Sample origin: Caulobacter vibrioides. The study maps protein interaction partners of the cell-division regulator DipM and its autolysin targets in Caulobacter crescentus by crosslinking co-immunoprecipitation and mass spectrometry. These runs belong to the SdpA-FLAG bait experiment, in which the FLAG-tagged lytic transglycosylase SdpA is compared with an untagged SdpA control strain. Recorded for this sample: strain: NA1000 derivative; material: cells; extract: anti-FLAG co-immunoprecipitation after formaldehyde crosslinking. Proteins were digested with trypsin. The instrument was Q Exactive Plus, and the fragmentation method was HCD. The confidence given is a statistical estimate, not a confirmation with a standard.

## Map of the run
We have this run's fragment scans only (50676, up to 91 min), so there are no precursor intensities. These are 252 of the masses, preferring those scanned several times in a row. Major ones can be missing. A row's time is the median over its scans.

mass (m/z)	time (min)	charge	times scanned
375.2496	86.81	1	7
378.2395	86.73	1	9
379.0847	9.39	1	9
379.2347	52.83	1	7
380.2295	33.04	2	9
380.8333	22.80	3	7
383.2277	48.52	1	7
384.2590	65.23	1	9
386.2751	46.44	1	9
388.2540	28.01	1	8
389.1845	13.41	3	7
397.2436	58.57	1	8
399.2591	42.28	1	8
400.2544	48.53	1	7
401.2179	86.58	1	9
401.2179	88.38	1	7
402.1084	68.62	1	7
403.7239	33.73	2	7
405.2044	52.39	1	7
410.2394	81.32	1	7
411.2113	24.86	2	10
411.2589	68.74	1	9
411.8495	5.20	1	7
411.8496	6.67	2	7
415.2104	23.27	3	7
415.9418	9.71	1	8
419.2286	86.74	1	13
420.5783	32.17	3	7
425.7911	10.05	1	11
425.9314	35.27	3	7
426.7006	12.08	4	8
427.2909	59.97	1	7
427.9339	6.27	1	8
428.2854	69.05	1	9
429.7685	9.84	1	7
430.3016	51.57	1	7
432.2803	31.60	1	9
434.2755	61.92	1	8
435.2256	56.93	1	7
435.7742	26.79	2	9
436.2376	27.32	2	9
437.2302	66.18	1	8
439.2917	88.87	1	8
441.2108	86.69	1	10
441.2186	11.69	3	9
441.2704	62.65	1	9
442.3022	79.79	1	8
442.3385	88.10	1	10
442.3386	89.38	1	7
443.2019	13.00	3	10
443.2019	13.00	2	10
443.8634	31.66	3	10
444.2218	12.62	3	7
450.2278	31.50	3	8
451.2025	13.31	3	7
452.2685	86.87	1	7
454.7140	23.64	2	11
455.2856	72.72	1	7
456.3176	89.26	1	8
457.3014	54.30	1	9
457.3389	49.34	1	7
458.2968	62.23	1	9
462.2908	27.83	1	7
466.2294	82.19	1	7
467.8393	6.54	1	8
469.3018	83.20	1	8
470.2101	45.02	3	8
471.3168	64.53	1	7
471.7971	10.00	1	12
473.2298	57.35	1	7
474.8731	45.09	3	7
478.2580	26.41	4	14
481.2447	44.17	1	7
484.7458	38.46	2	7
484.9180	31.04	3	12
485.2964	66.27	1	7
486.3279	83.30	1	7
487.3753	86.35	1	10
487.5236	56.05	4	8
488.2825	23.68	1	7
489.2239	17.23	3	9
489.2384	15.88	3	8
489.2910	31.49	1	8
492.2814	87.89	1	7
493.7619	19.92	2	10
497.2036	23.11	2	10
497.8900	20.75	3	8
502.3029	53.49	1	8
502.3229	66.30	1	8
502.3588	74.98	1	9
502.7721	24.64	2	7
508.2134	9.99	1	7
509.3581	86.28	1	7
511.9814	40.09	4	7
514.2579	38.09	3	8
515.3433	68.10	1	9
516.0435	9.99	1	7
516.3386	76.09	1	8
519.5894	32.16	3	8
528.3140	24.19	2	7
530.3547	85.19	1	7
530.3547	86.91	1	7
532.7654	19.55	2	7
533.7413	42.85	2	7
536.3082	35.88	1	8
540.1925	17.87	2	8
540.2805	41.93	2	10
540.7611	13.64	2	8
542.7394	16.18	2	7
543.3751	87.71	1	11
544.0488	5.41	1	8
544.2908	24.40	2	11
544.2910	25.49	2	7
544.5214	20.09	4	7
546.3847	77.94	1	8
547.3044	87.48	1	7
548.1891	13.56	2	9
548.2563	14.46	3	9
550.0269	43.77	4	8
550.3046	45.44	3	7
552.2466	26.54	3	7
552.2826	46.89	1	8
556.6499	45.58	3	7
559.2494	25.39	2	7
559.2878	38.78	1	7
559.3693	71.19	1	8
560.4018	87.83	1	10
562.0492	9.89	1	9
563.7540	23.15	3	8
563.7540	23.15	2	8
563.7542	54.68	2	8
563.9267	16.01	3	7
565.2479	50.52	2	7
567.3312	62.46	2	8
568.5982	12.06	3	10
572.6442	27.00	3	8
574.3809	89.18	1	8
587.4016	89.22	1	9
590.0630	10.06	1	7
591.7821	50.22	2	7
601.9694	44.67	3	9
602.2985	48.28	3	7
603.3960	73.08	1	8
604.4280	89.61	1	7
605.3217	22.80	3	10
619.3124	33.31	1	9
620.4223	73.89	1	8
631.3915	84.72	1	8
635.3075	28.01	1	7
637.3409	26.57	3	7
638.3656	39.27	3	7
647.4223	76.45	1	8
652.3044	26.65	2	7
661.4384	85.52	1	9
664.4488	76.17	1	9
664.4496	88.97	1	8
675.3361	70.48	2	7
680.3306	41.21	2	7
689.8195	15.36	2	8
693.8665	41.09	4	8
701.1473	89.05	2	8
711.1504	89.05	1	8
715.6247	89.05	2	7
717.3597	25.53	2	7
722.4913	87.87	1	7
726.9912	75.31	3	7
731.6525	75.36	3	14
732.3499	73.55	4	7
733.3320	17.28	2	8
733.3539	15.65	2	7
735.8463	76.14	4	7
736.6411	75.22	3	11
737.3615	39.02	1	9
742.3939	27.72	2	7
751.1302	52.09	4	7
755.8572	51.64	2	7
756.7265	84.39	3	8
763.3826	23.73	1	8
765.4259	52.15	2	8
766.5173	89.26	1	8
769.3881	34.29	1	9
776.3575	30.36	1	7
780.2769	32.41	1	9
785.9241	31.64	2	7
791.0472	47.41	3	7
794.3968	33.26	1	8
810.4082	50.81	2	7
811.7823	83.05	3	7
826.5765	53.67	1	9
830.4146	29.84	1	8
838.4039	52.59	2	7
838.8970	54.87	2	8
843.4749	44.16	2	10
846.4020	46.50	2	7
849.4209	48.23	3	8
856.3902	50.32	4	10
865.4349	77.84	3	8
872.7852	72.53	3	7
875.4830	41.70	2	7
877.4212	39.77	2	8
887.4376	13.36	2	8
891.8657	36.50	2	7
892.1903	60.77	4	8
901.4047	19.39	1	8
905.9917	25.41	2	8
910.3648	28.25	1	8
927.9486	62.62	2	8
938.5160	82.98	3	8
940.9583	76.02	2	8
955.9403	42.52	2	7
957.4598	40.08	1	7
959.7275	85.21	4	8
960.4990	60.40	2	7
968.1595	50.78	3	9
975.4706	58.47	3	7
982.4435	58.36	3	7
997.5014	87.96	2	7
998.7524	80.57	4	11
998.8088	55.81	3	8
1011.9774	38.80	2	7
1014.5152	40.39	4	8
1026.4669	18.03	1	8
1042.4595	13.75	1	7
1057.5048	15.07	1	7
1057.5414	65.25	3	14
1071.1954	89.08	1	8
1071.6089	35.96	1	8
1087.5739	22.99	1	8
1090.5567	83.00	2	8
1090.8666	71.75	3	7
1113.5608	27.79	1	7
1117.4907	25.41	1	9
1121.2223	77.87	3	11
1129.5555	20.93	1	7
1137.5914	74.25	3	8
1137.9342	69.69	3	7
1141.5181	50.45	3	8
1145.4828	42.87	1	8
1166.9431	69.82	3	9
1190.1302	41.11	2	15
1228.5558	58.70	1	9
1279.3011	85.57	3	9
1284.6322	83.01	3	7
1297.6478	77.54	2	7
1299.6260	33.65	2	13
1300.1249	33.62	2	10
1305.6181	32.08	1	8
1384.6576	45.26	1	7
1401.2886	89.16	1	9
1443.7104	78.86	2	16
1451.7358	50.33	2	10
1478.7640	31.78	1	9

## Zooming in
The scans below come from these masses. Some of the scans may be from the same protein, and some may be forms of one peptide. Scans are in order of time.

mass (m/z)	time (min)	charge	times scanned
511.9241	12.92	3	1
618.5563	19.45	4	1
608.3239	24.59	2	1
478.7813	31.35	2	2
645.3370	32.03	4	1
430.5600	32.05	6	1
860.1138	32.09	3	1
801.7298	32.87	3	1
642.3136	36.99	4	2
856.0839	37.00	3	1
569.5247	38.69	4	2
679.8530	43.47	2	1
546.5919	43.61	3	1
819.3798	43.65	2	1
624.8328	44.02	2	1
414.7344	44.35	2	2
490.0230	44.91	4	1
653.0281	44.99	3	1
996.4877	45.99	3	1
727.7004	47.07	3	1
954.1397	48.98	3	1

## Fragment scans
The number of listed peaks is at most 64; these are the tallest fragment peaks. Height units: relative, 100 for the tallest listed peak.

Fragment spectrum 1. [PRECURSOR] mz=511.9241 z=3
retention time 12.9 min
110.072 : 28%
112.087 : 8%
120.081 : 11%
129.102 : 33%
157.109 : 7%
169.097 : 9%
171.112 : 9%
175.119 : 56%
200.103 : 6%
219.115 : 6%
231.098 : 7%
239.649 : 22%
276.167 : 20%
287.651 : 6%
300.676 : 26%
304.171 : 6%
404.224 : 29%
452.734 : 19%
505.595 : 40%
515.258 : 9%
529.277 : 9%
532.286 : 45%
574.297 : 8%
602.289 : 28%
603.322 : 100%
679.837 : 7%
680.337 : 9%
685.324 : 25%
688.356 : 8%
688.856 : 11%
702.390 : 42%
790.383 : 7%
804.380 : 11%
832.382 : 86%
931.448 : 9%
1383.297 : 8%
Fragment matches: 175.119 y1 +R, 276.167 y2 +T, 404.224 y3 +Q, 532.286 y4 +Q, 603.322 y5 +A, 702.390 y6 +V, 688.356 y12++, 602.289 b6, 832.382 b8 +TE, 931.448 b9 +V, 680.337 b13++, 157.109 y1-H2O, 515.258 y4-NH3, 679.837 y12-NH3++, 685.324 b7-H2O, 574.297 a6, 804.380 a8, 171.112 internal VA, 200.103 internal AQ, 231.098 internal TE, 112.087 Imm-R-NH3, 688.856 y12++ iso1
Top hit: SARDTATEVAQQTR (99%)
From: DUF883 domain-containing protein (CCNA_03579, A0A0H3CDR1)

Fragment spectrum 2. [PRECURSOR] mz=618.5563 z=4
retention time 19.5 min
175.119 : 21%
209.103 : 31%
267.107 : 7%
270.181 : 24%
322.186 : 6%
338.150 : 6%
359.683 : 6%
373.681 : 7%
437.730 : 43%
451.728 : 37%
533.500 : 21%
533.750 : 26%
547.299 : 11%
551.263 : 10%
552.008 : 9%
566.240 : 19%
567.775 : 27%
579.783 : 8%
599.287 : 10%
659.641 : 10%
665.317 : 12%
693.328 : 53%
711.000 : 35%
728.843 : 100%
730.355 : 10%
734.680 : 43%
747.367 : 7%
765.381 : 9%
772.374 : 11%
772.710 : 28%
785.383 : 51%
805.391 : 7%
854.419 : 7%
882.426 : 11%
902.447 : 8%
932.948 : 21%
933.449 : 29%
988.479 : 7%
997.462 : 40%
Fragment matches: 175.119 y1 +R, 566.240 y4 +EMM, 567.775 y9++, 693.328 y12++ +GGH, 728.843 y13++ +A, 785.383 y14++ +L, 882.426 y16++ +GH, 932.948 y17++ +T, 997.462 y18++ +E, 665.317 y18+++, 711.000 y19+++ +H, 734.680 y20+++ +A, 551.263 y20++++, 772.374 y21+++ +I, 805.391 y22+++ +V, 270.181 b3 +GVI, 765.381 b8, 902.447 b9 +H, 451.728 b9++, 209.103 internal AH, 267.107 internal HE, 322.186 internal IAH, 772.710 y21+++ iso1, 933.449 y17++ iso1
Top hit: GVIAHETGHLAGGHPIRSDEMMR (99%)
From: Zinc metalloprotease (CCNA_01955, A0A0H3C7U4)

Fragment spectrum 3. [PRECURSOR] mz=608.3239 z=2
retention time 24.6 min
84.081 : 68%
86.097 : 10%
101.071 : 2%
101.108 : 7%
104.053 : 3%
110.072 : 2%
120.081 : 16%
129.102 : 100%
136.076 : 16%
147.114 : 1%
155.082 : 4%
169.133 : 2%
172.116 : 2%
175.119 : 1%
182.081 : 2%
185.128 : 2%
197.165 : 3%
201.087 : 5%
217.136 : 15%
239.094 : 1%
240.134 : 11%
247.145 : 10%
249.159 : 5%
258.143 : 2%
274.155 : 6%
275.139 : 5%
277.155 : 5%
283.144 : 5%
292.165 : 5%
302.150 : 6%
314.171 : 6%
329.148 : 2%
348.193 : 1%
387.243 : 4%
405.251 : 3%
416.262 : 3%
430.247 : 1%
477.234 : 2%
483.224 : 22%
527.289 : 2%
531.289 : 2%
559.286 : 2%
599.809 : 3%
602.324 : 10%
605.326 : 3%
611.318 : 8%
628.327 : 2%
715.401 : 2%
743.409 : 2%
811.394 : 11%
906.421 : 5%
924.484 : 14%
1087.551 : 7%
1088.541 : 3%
Fragment matches: 182.081 y1 +Y, 329.148 y2 +F, 483.224 y4 +PG, 611.318 y5 +K, 811.394 y7 +AE, 924.484 y8 +L, 1087.551 y9 +Y, 292.165 b2 +KY, 405.251 b3 +L, 605.326 b5 +AE, 274.155 b2-H2O, 275.139 b2-NH3, 387.243 b3-H2O, 715.401 b6-H2O, 101.108 a1, 599.809 prec-NH3++, 302.150 internal PGF, 314.171 internal LAE, 348.193 internal YLA, 430.247 internal KPGF, 477.234 internal YLAE, 84.081 Imm-K-NH3, 86.097 Imm-L/I, 120.081 Imm-F, 136.076 Imm-Y
Top hit: KYLAEKPGFY (99%)
From: Adenosylhomocysteinase (ahcY, Q9ABH0)

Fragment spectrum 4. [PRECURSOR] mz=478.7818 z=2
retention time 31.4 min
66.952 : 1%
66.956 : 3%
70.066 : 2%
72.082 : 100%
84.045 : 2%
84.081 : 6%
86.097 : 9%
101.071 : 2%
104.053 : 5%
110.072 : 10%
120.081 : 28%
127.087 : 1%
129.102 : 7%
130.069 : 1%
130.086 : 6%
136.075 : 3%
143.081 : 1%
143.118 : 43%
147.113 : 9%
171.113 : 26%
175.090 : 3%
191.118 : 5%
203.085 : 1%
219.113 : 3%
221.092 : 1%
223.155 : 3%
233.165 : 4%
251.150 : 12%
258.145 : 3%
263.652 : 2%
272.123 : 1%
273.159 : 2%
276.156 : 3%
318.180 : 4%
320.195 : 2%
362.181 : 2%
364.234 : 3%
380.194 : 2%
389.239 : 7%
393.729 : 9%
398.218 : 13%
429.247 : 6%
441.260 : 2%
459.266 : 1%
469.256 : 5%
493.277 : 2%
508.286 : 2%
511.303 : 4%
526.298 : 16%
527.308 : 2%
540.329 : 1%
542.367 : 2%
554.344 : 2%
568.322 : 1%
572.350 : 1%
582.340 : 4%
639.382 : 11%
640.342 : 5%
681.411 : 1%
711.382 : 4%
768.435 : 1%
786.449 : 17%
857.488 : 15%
Fragment matches: 147.113 y1 +K, 276.156 y2 +E, 389.239 y3 +L, 526.298 y4 +H, 263.652 y4++, 639.382 y5 +L, 320.195 y5++, 786.449 y6 +F, 393.729 y6++, 857.488 y7 +A, 429.247 y7++, 171.113 b2 +VA, 318.180 b3 +F, 568.322 b5 +LH, 681.411 b6 +L, 129.102 y1-H2O, 130.086 y1-NH3, 258.145 y2-H2O, 508.286 y4-H2O, 768.435 y6-H2O, 143.118 a2, 540.329 a5, 191.118 internal AF-CO, 219.113 internal AF, 223.155 internal LH-CO, 251.150 internal LH, 362.181 internal HLE-H2O, 364.234 internal LHL, 380.194 internal HLE, 398.218 internal FLH, 469.256 internal AFLH, 493.277 internal LHLE, 511.303 internal FLHL, 72.082 Imm-V, 84.045 Imm-E-H2O, 84.081 Imm-K-NH3, 86.097 Imm-L/I, 110.072 Imm-H, 120.081 Imm-F
Top hit: VAFLHLEK (99%)
From: Adenosylhomocysteinase (ahcY, Q9ABH0)

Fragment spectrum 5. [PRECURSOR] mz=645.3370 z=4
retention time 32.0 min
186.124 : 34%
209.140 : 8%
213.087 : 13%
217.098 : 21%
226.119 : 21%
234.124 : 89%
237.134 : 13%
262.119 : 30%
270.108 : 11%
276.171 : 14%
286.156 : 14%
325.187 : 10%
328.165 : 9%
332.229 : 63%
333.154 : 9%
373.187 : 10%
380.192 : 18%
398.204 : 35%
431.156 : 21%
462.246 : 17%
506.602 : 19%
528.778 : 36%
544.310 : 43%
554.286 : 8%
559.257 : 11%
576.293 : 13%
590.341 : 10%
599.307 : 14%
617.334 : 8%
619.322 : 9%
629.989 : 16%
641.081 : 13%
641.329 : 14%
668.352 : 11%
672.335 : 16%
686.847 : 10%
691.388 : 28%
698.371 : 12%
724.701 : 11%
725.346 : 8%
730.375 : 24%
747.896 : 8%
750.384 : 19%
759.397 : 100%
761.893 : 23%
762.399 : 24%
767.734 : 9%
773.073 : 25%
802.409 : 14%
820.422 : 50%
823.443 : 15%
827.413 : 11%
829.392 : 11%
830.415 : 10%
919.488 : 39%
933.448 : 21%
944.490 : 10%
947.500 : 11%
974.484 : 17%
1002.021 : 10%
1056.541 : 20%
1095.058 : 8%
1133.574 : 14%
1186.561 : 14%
Fragment matches: 332.229 y3 +GKK, 544.310 y5 +PD, 820.422 y7 +EF, 919.488 y8 +V, 1056.541 y9 +H, 528.778 y9++, 759.397 y13++, 506.602 y13+++, 823.443 y14++ +K, 1002.021 y17++ +DEI, 668.352 y17+++, 1095.058 y18++ +W, 730.375 y18+++, 773.073 y19+++ +K, 262.119 b2 +NF, 576.293 b4 +KW, 933.448 b7 +DEI, 761.893 b12++, 830.415 b13++ +H, 944.490 b15++ +VE, 629.989 b15+++, 802.409 y7-H2O, 750.384 y13-H2O++, 373.187 b3-NH3, 234.124 a2, 641.081 prec-NH3++++, 186.124 internal GK, 209.140 internal VH-CO, 213.087 internal PD, 226.119 internal PQ, 237.134 internal VH, 270.108 internal PDG, 276.171 internal FK, 325.187 internal PQV, 398.204 internal PDGK, 431.156 internal WDE, 462.246 internal PQVH, 599.307 internal PQVHH, 698.371 internal PQVHHV, 641.329 prec-NH3++++ iso1, 762.399 b12++ iso1
Top hit: NFKWDEIKPQVHHVEFPDGKK (99%)
From: Adenosylhomocysteinase (ahcY, Q9ABH0)

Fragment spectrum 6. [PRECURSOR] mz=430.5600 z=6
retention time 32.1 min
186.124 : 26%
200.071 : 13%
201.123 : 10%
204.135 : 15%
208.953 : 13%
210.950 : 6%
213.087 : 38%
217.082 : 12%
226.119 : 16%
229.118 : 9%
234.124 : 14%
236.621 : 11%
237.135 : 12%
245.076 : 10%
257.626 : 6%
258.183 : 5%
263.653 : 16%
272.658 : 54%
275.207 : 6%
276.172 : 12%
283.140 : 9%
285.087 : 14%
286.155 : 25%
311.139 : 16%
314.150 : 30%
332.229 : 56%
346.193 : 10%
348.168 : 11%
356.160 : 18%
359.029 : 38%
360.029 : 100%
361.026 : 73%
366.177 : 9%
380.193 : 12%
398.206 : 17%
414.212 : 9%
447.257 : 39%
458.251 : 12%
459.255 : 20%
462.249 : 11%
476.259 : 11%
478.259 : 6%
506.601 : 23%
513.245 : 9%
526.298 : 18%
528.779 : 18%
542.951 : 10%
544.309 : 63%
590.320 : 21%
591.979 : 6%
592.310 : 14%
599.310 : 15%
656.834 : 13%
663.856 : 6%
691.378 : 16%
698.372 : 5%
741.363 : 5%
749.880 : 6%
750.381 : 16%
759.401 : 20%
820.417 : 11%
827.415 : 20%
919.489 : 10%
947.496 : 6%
Same neutral mass as scan 5, in a different charge state and at about the same time. Recurring here: scan 5's y3, y5, y7, y8, y9++, y13++ and y13+++.
Fragment matches: 275.207 y2 +KK, 332.229 y3 +G, 447.257 y4 +D, 544.309 y5 +P, 272.658 y5++, 691.378 y6 +F, 346.193 y6++, 820.417 y7 +E, 919.489 y8 +V, 528.779 y9++ +H, 759.401 y13++, 506.601 y13+++, 258.183 y2-NH3, 526.298 y5-H2O, 263.653 y5-H2O++, 234.124 a2, 348.168 internal HVE-H2O, 366.177 internal HVE, 398.206 internal PDGK, 462.249 internal FKW, 513.245 internal HVEF, 698.372 internal PQVHHV
Top hit: NFKWDEIKPQVHHVEFPDGKK (90%)
From: Adenosylhomocysteinase (ahcY, Q9ABH0)

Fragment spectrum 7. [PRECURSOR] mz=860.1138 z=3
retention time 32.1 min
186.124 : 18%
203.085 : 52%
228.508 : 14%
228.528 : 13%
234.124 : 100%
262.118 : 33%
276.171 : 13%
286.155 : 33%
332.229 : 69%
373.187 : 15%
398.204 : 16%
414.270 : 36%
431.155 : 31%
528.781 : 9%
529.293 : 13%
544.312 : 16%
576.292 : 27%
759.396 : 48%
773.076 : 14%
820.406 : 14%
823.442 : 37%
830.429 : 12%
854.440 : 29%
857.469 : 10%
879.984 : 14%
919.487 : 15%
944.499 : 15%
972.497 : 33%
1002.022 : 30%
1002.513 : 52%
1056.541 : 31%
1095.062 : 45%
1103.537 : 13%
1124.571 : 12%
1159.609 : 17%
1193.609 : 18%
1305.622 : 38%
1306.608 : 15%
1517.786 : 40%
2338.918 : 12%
Same neutral mass as scan 5, at another charge and at about the same time. Shared peaks include scan 5's y8, y9, y9++, y13++, y14++, y17++, y18++ and y19+++.
Fragment matches: 332.229 y3 +GKK, 544.312 y5 +PD, 919.487 y8 +VEF, 1056.541 y9 +H, 528.781 y9++, 1193.609 y10 +H, 1517.786 y13 +PQV, 759.396 y13++, 823.442 y14++ +K, 879.984 y15++ +I, 944.499 y16++ +E, 1002.022 y17++ +D, 1095.062 y18++ +W, 773.076 y19+++ +K, 262.118 b2 +NF, 576.292 b4 +KW, 830.429 b13++, 373.187 b3-NH3, 234.124 a2, 854.440 prec-NH3+++, 186.124 internal GK, 276.171 internal FK, 398.204 internal PDGK, 431.155 internal WDE
Top hit: NFKWDEIKPQVHHVEFPDGKK (99%)
From: Adenosylhomocysteinase (ahcY, Q9ABH0)

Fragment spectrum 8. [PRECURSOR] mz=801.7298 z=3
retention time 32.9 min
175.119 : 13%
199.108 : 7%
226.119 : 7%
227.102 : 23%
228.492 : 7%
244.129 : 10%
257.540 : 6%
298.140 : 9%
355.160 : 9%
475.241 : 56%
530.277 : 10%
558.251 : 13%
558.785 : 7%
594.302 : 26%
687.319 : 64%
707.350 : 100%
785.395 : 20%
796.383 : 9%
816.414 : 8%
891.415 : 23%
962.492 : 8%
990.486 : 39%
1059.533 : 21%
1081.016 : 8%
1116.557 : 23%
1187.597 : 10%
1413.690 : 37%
Fragment matches: 175.119 y1 +R, 475.241 y3 +HY, 687.319 y5 +PD, 962.492 y7 +FK, 1059.533 y8 +P, 530.277 y8++, 1116.557 y9 +G, 558.785 y9++, 1187.597 y10 +A, 594.302 y10++, 1413.690 y12 +PE, 707.350 y12++, 785.395 y14++ +GV, 244.129 b2 +KD, 558.251 b5 +QAD, 891.415 b8 +YIG, 990.486 b9 +V, 226.119 b2-H2O, 227.102 b2-NH3, 355.160 b3-NH3, 298.140 internal PEA
Top hit: KDQADYIGVPEAGPFKPDHYR (99%)
From: Adenosylhomocysteinase (ahcY, Q9ABH0)

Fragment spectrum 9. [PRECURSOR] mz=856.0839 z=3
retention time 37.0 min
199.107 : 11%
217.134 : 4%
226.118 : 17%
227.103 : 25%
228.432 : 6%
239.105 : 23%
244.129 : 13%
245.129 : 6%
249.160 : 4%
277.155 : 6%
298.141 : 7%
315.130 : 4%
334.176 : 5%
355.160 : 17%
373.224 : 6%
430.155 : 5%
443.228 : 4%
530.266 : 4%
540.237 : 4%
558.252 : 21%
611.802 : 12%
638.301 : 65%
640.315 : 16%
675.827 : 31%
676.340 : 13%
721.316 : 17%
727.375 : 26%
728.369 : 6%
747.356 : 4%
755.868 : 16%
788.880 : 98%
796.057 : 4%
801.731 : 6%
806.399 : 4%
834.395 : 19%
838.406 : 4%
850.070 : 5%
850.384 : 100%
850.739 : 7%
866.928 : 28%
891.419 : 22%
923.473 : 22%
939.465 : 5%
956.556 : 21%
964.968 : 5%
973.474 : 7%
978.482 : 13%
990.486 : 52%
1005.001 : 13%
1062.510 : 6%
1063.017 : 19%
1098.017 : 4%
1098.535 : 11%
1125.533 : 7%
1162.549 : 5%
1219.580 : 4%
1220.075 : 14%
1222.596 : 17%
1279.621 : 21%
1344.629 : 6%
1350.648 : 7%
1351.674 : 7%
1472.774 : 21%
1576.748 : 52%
Relative to scan 8, the neutral mass is about 163.06 Da heavier. Shared peaks include scan 8's b2, b5, b8 and b9. Shifted by that mass, divided by the ion's charge: scan 8's y3 to 638.301 (y4 here), y5 to 850.384 (y6 here), y7 to 1125.533 (y8 here), y8 to 1222.596 (y9 here), y8++ to 611.802 (y9++ here).
Fragment matches: 638.301 y4, 850.384 y6 +PD, 978.482 y7 +K, 1125.533 y8 +F, 1222.596 y9 +P, 611.802 y9++, 1279.621 y10 +G, 640.315 y10++, 1350.648 y11 +A, 675.827 y11++, 1576.748 y13 +PE, 788.880 y13++, 838.406 y14++ +V, 866.928 y15++ +G, 923.473 y16++ +I, 1005.001 y17++ +Y, 1062.510 y18++ +D, 1098.017 y19++ +A, 1219.580 y21++ +DQ, 244.129 b2 +KD, 443.228 b4 +QA, 558.252 b5 +D, 721.316 b6 +Y, 834.395 b7 +I, 891.419 b8 +G, 990.486 b9 +V, 1344.629 b13, 964.968 b18++, 226.118 b2-H2O, 227.103 b2-NH3, 355.160 b3-NH3, 540.237 b5-H2O, 973.474 b9-NH3, 806.399 a7, 850.070 prec-H2O+++, 217.134 internal PF-CO, 245.129 internal PF, 249.160 internal YI-CO, 277.155 internal YI, 298.141 internal PEA, 315.130 internal DQA, 334.176 internal YIG, 373.224 internal PFK, 430.155 internal DQAD
Top hit: KDQADYIGVPEAGPFKPDHYRY (99%)
From: Adenosylhomocysteinase (ahcY, Q9ABH0)

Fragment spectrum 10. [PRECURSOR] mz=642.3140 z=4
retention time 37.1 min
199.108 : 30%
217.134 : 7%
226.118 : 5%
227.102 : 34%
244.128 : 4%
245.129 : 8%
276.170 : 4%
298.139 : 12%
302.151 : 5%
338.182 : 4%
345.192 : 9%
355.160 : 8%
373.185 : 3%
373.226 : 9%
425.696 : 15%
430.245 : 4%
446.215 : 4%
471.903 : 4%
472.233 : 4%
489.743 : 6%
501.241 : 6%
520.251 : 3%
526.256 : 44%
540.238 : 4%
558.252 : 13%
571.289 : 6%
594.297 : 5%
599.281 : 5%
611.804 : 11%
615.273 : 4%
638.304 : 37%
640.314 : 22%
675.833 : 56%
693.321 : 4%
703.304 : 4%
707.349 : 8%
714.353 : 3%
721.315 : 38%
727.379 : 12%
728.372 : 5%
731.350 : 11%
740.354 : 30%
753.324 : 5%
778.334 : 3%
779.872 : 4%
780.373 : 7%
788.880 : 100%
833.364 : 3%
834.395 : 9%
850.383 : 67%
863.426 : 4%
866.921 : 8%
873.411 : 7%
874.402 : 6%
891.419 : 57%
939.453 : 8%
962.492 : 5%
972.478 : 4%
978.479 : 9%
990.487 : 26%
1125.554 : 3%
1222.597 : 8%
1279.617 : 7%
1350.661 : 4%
Same neutral mass as scan 9, in a different charge state and at about the same time. The peaks in common include scan 9's y9, y9++, y10, y10++, y11, y11++, y13++ and y15++.
Fragment matches: 338.182 y2 +RY, 501.241 y3 +Y, 638.304 y4 +H, 753.324 y5 +D, 850.383 y6 +P, 425.696 y6++, 978.479 y7 +K, 489.743 y7++, 1125.554 y8 +F, 1222.597 y9 +P, 611.804 y9++, 1279.617 y10 +G, 640.314 y10++, 1350.661 y11 +A, 675.833 y11++, 740.354 y12++ +E, 788.880 y13++ +P, 526.256 y13+++, 866.921 y15++ +GV, 244.128 b2 +KD, 558.252 b5 +QAD, 721.315 b6 +Y, 834.395 b7 +I, 891.419 b8 +G, 446.215 b8++, 990.487 b9 +V, 833.364 y6-NH3, 731.350 y12-H2O++, 779.872 y13-H2O++, 780.373 y13-NH3++, 226.118 b2-H2O, 227.102 b2-NH3, 355.160 b3-NH3, 540.238 b5-H2O, 703.304 b6-H2O, 873.411 b8-H2O, 972.478 b9-H2O, 693.321 a6, 863.426 a8, 962.492 a9, 217.134 internal PF-CO, 245.129 internal PF, 276.170 internal FK, 298.139 internal PEA, 302.151 internal GPF, 373.185 internal AGPF, 430.245 internal GPFK, 599.281 internal PEAGPF
Top hit: KDQADYIGVPEAGPFKPDHYRY (99%)
From: Adenosylhomocysteinase (ahcY, Q9ABH0)

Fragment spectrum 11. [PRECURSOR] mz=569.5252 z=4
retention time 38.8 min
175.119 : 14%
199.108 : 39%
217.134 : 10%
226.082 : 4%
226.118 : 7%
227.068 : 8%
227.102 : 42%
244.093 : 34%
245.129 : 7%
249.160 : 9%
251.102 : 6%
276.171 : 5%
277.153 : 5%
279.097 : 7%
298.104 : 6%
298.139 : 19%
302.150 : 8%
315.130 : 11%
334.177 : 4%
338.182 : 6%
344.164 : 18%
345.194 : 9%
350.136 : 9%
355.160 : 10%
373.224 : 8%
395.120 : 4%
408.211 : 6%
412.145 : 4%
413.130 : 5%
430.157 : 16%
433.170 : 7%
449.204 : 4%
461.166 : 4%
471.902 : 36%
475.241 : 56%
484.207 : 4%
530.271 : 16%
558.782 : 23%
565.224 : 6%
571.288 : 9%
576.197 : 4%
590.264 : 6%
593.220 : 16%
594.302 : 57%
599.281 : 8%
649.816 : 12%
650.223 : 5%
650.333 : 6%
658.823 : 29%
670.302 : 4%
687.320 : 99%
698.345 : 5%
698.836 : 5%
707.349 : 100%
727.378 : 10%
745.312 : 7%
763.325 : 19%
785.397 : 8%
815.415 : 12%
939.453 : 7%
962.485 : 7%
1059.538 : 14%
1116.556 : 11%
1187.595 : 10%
Compared with scan 8, the neutral mass is about 128.10 Da lighter. Shared peaks include that scan's y8, y8++, y9, y9++, y10, y10++, y12++ and y14++. Shifted by that mass: scan 8's b5 to 430.157 (b4 here), b8 to 763.325 (b7 here).
Fragment matches: 175.119 y1 +R, 338.182 y2 +Y, 475.241 y3 +H, 590.264 y4 +D, 687.320 y5 +P, 344.164 y5++, 815.415 y6 +K, 408.211 y6++, 962.485 y7 +F, 1059.538 y8 +P, 530.271 y8++, 1116.556 y9 +G, 558.782 y9++, 1187.595 y10 +A, 594.302 y10++, 658.823 y11++ +E, 707.349 y12++ +P, 471.902 y12+++, 785.397 y14++ +GV, 244.093 b2 +DQ, 315.130 b3 +A, 430.157 b4 +D, 593.220 b5 +Y, 763.325 b7 +IG, 649.816 y11-H2O++, 698.345 y12-H2O++, 698.836 y12-NH3++, 226.082 b2-H2O, 227.068 b2-NH3, 298.104 b3-NH3, 412.145 b4-H2O, 413.130 b4-NH3, 576.197 b5-NH3, 745.312 b7-H2O, 565.224 a5, 199.108 internal PE-CO, 217.134 internal PF-CO, 226.118 internal AGP, 227.102 internal PE, 245.129 internal PF, 249.160 internal YI-CO, 251.102 internal DY-CO, 276.171 internal FK, 277.153 internal YI, 279.097 internal DY, 298.139 internal PEA, 302.150 internal GPF, 334.177 internal YIG, 350.136 internal ADY, 355.160 internal PEAG, 373.224 internal PFK, 449.204 internal DYIG, 599.281 internal PEAGPF
Top hit: DQADYIGVPEAGPFKPDHYR (99%)
From: Adenosylhomocysteinase (ahcY, Q9ABH0)

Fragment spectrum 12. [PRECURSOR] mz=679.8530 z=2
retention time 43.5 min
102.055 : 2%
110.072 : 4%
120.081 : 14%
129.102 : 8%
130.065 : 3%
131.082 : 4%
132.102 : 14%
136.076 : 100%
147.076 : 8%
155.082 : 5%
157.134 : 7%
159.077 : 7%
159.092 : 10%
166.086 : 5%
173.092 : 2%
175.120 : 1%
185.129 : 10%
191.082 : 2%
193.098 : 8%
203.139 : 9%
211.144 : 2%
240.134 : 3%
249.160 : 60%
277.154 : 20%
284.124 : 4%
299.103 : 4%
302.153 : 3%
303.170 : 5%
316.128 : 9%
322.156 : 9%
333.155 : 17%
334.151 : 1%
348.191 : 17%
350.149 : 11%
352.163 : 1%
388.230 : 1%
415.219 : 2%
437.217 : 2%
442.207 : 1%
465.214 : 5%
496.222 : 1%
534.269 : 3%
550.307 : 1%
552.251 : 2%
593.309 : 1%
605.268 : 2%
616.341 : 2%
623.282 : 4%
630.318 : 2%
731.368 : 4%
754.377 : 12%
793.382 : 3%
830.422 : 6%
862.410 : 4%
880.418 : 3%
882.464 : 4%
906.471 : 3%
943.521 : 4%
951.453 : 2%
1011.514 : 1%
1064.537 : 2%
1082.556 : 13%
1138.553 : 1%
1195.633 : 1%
Fragment matches: 132.102 y1 +I, 203.139 y2 +A, 754.377 y7, 882.464 y8 +K, 1011.514 y9 +E, 1082.556 y10 +A, 1195.633 y11 +L, 277.154 b2 +YL, 348.191 b3 +A, 906.471 b8, 185.129 y2-H2O, 1064.537 y10-H2O, 1138.553 b10-H2O, 249.160 a2, 131.082 internal SA-CO, 155.082 internal PG, 159.077 internal SA, 465.214 internal PGFY, 623.282 internal PGFYSA, 102.055 Imm-E, 120.081 Imm-F, 136.076 Imm-Y
Top hit: YLAEKPGFYSAI (99%)
From: Adenosylhomocysteinase (ahcY, Q9ABH0)

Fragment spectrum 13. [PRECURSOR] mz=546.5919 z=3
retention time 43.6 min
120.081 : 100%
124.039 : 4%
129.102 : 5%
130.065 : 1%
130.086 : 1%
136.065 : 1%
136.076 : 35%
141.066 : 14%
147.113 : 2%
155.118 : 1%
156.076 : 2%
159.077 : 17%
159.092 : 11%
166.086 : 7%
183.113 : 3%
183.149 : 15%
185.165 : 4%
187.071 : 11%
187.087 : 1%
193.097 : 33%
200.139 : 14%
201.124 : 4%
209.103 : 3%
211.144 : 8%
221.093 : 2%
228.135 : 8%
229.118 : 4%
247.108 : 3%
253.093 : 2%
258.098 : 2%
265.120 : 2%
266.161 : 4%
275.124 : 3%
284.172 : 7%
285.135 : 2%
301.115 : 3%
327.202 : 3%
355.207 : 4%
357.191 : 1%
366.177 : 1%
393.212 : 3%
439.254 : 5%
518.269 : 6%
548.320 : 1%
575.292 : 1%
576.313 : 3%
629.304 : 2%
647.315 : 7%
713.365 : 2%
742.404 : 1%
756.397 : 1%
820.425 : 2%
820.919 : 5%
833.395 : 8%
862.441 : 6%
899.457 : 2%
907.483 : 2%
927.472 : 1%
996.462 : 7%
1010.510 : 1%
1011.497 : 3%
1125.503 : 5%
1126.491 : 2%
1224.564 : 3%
Fragment matches: 147.113 y1 +K, 284.172 y2 +H, 355.207 y3 +A, 518.269 y4 +Y, 647.315 y5 +E, 833.395 y6 +W, 996.462 y7 +Y, 1125.503 y8 +E, 1224.564 y9 +V, 187.071 b2 +GE, 301.115 b3 +N, 129.102 y1-H2O, 130.086 y1-NH3, 266.161 y2-H2O, 629.304 y5-H2O, 159.077 a2, 327.202 internal NLV, 136.076 Imm-Y, 159.092 Imm-W
Top hit: GENLVEYWEYAHK (99%)
From: Adenosylhomocysteinase (ahcY, Q9ABH0)

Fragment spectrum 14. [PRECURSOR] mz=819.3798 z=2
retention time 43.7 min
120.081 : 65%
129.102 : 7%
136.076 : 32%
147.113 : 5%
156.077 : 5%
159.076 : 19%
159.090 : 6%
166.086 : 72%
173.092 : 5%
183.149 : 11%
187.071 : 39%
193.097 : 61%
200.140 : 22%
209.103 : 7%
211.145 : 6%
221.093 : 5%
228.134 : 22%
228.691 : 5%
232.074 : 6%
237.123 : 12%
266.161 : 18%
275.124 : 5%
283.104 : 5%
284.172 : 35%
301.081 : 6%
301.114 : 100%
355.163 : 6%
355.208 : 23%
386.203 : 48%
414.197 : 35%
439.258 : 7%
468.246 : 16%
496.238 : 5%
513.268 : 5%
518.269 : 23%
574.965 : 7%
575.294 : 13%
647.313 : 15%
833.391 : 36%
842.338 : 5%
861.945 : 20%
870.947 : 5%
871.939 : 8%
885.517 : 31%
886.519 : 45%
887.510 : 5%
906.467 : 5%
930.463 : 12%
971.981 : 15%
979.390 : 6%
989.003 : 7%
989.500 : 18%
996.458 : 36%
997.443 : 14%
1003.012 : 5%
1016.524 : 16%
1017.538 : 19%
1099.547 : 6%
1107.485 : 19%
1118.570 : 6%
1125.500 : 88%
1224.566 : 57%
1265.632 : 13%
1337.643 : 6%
The same neutral mass as scan 13, in a different charge state and at about the same time. The peaks in common include that scan's y2, y3, y4, y5, y6, y7, y8 and y9.
Fragment matches: 147.113 y1 +K, 284.172 y2 +H, 355.208 y3 +A, 518.269 y4 +Y, 647.313 y5 +E, 833.391 y6 +W, 996.458 y7 +Y, 1125.500 y8 +E, 1224.566 y9 +V, 1337.643 y10 +L, 187.071 b2 +GE, 301.114 b3 +N, 414.197 b4 +L, 513.268 b5 +V, 129.102 y1-H2O, 266.161 y2-H2O, 1107.485 y8-H2O, 283.104 b3-H2O, 496.238 b5-NH3, 159.076 a2, 386.203 a4, 200.140 internal NL-CO, 209.103 internal AH, 228.134 internal NL, 136.076 Imm-Y, 159.090 Imm-W
Top hit: GENLVEYWEYAHK (99%)
From: Adenosylhomocysteinase (ahcY, Q9ABH0)

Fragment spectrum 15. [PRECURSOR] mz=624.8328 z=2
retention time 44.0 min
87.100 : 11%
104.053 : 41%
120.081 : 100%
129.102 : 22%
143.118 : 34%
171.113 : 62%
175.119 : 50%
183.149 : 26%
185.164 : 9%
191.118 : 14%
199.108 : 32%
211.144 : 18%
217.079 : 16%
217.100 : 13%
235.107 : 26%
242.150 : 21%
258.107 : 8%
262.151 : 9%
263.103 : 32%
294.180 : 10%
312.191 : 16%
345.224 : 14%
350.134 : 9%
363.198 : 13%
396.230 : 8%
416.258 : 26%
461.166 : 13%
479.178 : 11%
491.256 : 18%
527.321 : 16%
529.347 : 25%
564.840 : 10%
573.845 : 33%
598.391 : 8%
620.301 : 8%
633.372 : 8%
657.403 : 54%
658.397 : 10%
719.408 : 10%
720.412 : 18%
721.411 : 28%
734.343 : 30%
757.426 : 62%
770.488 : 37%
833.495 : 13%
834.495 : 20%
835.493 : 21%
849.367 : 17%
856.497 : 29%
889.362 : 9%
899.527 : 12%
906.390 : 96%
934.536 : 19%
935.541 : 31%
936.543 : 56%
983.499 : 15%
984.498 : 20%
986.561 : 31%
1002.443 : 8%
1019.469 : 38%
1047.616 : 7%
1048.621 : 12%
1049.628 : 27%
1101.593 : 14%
Fragment matches: 175.119 y1 +R, 345.224 y3 +GL, 416.258 y4 +A, 529.347 y5 +I, 657.403 y6 +Q, 770.488 y7 +I, 899.527 y8 +E, 986.561 y9 +S, 1101.593 y10 +D, 263.103 b2 +FD, 350.134 b3 +S, 479.178 b4 +E, 461.166 b4-H2O, 235.107 a2, 242.150 internal IAG, 120.081 Imm-F
Top hit: FDSEIQIAGLR (99%)
From: Adenosylhomocysteinase (ahcY, Q9ABH0)

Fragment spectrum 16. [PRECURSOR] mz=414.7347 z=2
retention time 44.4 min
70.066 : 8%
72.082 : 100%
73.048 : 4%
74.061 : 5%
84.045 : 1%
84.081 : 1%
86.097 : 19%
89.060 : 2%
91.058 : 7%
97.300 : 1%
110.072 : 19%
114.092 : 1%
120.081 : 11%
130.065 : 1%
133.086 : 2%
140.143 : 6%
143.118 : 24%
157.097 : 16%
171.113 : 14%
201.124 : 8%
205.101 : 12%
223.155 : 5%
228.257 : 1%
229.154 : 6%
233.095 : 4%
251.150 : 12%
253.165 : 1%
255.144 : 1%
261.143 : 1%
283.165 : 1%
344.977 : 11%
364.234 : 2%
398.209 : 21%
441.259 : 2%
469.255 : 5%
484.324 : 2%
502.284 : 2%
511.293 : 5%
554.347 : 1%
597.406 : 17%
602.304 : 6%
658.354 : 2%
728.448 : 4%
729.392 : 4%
Against scan 4, the neutral mass is about 128.09 Da lighter. The peaks in common include that scan's b2. Shifted by that mass: that scan's y3 to 261.143 (y2 here), y4 to 398.209 (y3 here), y5 to 511.293 (y4 here), y6 to 658.354 (y5 here), y7 to 729.392 (y6 here).
Fragment matches: 261.143 y2 +LE, 398.209 y3 +H, 511.293 y4 +L, 658.354 y5 +F, 729.392 y6 +A, 171.113 b2 +VA, 143.118 a2, 223.155 internal LH-CO, 251.150 internal LH, 364.234 internal LHL, 469.255 internal AFLH, 72.082 Imm-V, 84.045 Imm-E-H2O, 86.097 Imm-L/I, 110.072 Imm-H, 120.081 Imm-F
Top hit: VAFLHLE (95%)
From: Adenosylhomocysteinase (ahcY, Q9ABH0)

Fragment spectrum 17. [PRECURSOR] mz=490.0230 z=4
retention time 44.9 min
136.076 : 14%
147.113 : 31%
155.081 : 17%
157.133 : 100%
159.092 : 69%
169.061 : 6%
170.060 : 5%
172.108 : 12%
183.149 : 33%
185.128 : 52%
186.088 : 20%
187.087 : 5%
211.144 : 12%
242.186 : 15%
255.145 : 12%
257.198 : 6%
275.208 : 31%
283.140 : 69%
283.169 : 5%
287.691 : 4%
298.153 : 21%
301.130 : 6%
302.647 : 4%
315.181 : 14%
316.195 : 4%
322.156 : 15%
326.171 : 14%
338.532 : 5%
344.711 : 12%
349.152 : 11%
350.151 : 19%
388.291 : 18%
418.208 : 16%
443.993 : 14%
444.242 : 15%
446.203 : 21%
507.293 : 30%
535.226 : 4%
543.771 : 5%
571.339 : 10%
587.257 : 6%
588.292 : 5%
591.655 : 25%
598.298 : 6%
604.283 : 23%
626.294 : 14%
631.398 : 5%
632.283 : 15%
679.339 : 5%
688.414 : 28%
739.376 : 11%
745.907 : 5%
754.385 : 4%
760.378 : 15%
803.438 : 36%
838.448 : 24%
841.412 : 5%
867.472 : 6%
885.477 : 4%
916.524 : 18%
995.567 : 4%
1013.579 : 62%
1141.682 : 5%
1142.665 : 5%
Fragment matches: 147.113 y1 +K, 275.208 y2 +K, 388.291 y3 +I, 287.691 y4++ +W, 631.398 y5 +G, 688.414 y6 +G, 344.711 y6++, 803.438 y7 +D, 916.524 y8 +L, 1013.579 y9 +P, 507.293 y9++, 338.532 y9+++, 1141.682 y10 +K, 571.339 y10++, 745.907 y12++ +YW, 838.448 y14++ +GQ, 591.655 y15+++ +P, 443.993 y15++++, 185.128 b2 +LA, 257.198 y2-H2O, 995.567 y9-H2O, 157.133 a2, 155.081 internal PG, 183.149 internal PL-CO, 186.088 internal GQ, 211.144 internal PL, 242.186 internal IK, 283.140 internal PGQ, 301.130 internal GGW, 315.181 internal WK, 322.156 internal YW-CO, 326.171 internal PLD, 349.152 internal GQY, 350.151 internal YW, 446.203 internal PGQY, 535.226 internal GQYW, 626.294 internal PLDGGW, 632.283 internal PGQYW, 760.378 internal PGQYWK, 136.076 Imm-Y, 159.092 Imm-W, 444.242 y15++++ iso1
Top hit: LAPGQYWKPLDGGWIKK (99%)
From: DUF1318 domain-containing protein (CCNA_03667, A0A0H3CDZ2)

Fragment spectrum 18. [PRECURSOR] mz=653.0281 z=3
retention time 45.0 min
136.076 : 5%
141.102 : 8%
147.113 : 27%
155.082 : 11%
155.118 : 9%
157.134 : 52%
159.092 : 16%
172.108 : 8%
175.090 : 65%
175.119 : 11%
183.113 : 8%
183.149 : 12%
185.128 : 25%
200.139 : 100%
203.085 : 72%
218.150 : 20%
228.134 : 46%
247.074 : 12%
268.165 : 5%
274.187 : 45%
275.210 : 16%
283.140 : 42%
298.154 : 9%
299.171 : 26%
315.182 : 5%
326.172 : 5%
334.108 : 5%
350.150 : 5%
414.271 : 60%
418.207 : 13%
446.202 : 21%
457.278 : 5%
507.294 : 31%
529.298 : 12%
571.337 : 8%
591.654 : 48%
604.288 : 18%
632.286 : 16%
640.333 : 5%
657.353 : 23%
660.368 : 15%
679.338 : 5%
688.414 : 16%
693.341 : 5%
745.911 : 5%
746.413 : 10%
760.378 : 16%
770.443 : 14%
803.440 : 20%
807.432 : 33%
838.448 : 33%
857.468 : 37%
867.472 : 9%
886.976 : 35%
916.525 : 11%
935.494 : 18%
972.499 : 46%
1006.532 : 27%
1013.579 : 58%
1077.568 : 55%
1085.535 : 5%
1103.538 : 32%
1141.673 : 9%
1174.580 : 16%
Same neutral mass as scan 17, at another charge and at about the same time. Recurring here: scan 17's y8, y9, y9++, y10, y10++, y12++, y14++ and y15+++.
Fragment matches: 147.113 y1 +K, 275.210 y2 +K, 688.414 y6, 803.440 y7 +D, 916.525 y8 +L, 1013.579 y9 +P, 507.294 y9++, 1141.673 y10 +K, 571.337 y10++, 745.911 y12++ +YW, 838.448 y14++ +GQ, 886.976 y15++ +P, 591.654 y15+++, 185.128 b2 +LA, 157.134 a2, 283.140 internal PGQ, 326.172 internal PLD, 446.202 internal PGQY, 632.286 internal PGQYW, 760.378 internal PGQYWK, 136.076 Imm-Y, 159.092 Imm-W
Top hit: LAPGQYWKPLDGGWIKK (99%)
From: DUF1318 domain-containing protein (CCNA_03667, A0A0H3CDZ2)
Likely also present: MAMDSLQDPVAK/2 at m/z 653.31, with 203.085 b2, 218.150 y2, 414.271 y4, 529.298 y5, 657.353 y6, 770.443 y7, 857.468 y8, 972.499 y9, 1103.538 y10, 1174.580 y11

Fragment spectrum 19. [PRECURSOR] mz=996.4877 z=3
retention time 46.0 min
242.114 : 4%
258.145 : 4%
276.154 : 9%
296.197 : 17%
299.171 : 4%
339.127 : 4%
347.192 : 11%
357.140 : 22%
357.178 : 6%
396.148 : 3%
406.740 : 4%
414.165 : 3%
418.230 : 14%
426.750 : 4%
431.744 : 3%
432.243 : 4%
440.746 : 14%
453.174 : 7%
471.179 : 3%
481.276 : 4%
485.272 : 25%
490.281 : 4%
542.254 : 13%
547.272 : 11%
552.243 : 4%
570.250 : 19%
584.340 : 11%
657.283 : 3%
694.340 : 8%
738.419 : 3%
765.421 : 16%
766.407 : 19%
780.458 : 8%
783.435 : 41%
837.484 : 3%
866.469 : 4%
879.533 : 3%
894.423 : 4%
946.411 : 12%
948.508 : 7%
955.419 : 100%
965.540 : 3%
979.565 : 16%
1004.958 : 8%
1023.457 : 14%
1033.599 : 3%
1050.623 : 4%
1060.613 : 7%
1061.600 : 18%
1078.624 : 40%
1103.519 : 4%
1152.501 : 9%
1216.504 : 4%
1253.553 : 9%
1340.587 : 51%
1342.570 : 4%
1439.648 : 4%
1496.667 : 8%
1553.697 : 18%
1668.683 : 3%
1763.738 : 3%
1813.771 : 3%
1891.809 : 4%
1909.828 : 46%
Fragment matches: 276.154 y2 +EK, 347.192 y3 +A, 418.230 y4 +A, 547.272 y5 +E, 694.340 y6 +F, 894.423 y8 +EA, 1023.457 y9 +E, 1152.501 y10 +E, 1253.553 y11 +T, 1340.587 y12 +S, 1439.648 y13 +V, 1496.667 y14 +G, 1553.697 y15 +G, 1909.828 y19, 955.419 y19++, 1004.958 y20++ +V, 299.171 b3 +QAV, 783.435 b8, 440.746 b9++ +P, 979.565 b10 +V, 490.281 b10++, 1078.624 b11 +V, 258.145 y2-H2O, 1891.809 y19-H2O, 946.411 y19-H2O++, 765.421 b8-H2O, 766.407 b8-NH3, 431.744 b9-H2O++, 481.276 b10-H2O++, 1060.613 b11-H2O, 1061.600 b11-NH3, 1103.519 b23-NH3++, 1050.623 a11, 242.114 internal PGS, 296.197 internal PVV, 357.140 internal PGSD, 357.178 internal DAGI, 414.165 internal PGSDG
Top hit: QAVKDAGIPVVPGSDGGVSTEEEAFEAAEK (99%)
From: Biotin carboxylase (CCNA_01961, A0A0H3CAS3)

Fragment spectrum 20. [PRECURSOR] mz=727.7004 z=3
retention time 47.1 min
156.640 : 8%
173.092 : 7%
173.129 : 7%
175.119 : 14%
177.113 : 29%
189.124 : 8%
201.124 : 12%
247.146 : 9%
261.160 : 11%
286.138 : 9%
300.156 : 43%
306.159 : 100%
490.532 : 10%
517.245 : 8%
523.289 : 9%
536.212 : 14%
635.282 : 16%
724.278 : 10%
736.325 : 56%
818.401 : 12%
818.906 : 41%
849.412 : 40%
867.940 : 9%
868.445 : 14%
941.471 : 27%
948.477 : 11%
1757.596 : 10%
Fragment matches: 175.119 y1 +R, 306.159 y2 +M, 536.212 y4 +DD, 635.282 y5 +V, 736.325 y6 +T, 849.412 y7 +I, 948.477 y8 +V, 818.401 y15++, 867.940 y16++ +V, 941.471 y17++ +F, 300.156 b3 +ADI, 173.092 internal TA, 173.129 internal VT-CO, 201.124 internal VT, 247.146 internal FV, 261.160 internal IF, 868.445 y16++ iso1
Top hit: ADIFVTATGNKDVITVDDMR (99%)
From: Adenosylhomocysteinase (ahcY, Q9ABH0)

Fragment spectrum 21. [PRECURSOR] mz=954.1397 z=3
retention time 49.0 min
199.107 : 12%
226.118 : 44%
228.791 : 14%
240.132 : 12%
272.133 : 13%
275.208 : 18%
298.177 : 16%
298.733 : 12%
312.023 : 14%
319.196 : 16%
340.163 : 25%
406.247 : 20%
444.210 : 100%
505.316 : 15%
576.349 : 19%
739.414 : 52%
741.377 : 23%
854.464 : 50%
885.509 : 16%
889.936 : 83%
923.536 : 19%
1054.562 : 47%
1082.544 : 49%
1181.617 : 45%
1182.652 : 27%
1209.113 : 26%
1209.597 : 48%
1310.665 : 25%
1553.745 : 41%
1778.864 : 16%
Fragment matches: 275.208 y2 +KK, 406.247 y3 +M, 505.316 y4 +V, 576.349 y5 +A, 739.414 y6 +Y, 923.536 y8 +AL, 1181.617 y10 +EE, 1310.665 y11 +E, 1553.745 y13 +NE, 1778.864 y15 +PQ, 889.936 y15++, 1209.113 y21++, 444.210 b4, 741.377 b7 +PSI, 854.464 b8 +L, 1082.544 b10 +NN, 226.118 internal PQ, 298.177 internal PSI, 340.163 internal NPQ
Top hit: AEKDPSILNNPQNEEEEALYAVMKK (99%)
From: Adenosylhomocysteinase (ahcY, Q9ABH0)

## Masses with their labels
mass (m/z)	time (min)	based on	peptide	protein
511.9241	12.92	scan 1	SARDTATEVAQQTR	DUF883 domain-containing protein (A0A0H3CDR1)
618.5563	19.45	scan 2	GVIAHETGHLAGGHPIRSDEMMR	Zinc metalloprotease (A0A0H3C7U4)
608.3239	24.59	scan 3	KYLAEKPGFY	ahcY
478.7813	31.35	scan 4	VAFLHLEK	ahcY
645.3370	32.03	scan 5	NFKWDEIKPQVHHVEFPDGKK	ahcY
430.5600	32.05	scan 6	NFKWDEIKPQVHHVEFPDGKK	ahcY
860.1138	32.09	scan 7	NFKWDEIKPQVHHVEFPDGKK	ahcY
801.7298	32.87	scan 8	KDQADYIGVPEAGPFKPDHYR	ahcY
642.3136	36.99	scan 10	KDQADYIGVPEAGPFKPDHYRY	ahcY
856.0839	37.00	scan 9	KDQADYIGVPEAGPFKPDHYRY	ahcY
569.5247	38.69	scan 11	DQADYIGVPEAGPFKPDHYR	ahcY
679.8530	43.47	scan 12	YLAEKPGFYSAI	ahcY
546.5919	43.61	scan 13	GENLVEYWEYAHK	ahcY
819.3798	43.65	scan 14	GENLVEYWEYAHK	ahcY
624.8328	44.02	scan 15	FDSEIQIAGLR	ahcY
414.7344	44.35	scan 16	VAFLHLE	ahcY
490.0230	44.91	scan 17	LAPGQYWKPLDGGWIKK	DUF1318 domain-containing protein (A0A0H3CDZ2)
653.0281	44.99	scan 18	LAPGQYWKPLDGGWIKK	DUF1318 domain-containing protein (A0A0H3CDZ2)
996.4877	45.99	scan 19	QAVKDAGIPVVPGSDGGVSTEEEAFEAAEK	Biotin carboxylase (A0A0H3CAS3)
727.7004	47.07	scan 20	ADIFVTATGNKDVITVDDMR	ahcY
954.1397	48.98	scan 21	AEKDPSILNNPQNEEEEALYAVMKK	ahcY

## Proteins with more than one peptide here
- Scans 3, 4, 5, 6, 7, 8, 9, 10, 11, 12, 13, 14, 15, 16, 20 and 21: 12 peptides of Adenosylhomocysteinase (ahcY, Q9ABH0). These scans cover residues 101-113, 143-179, 302-321, 335-366, 425-432 and 442-463 of its 463 residues.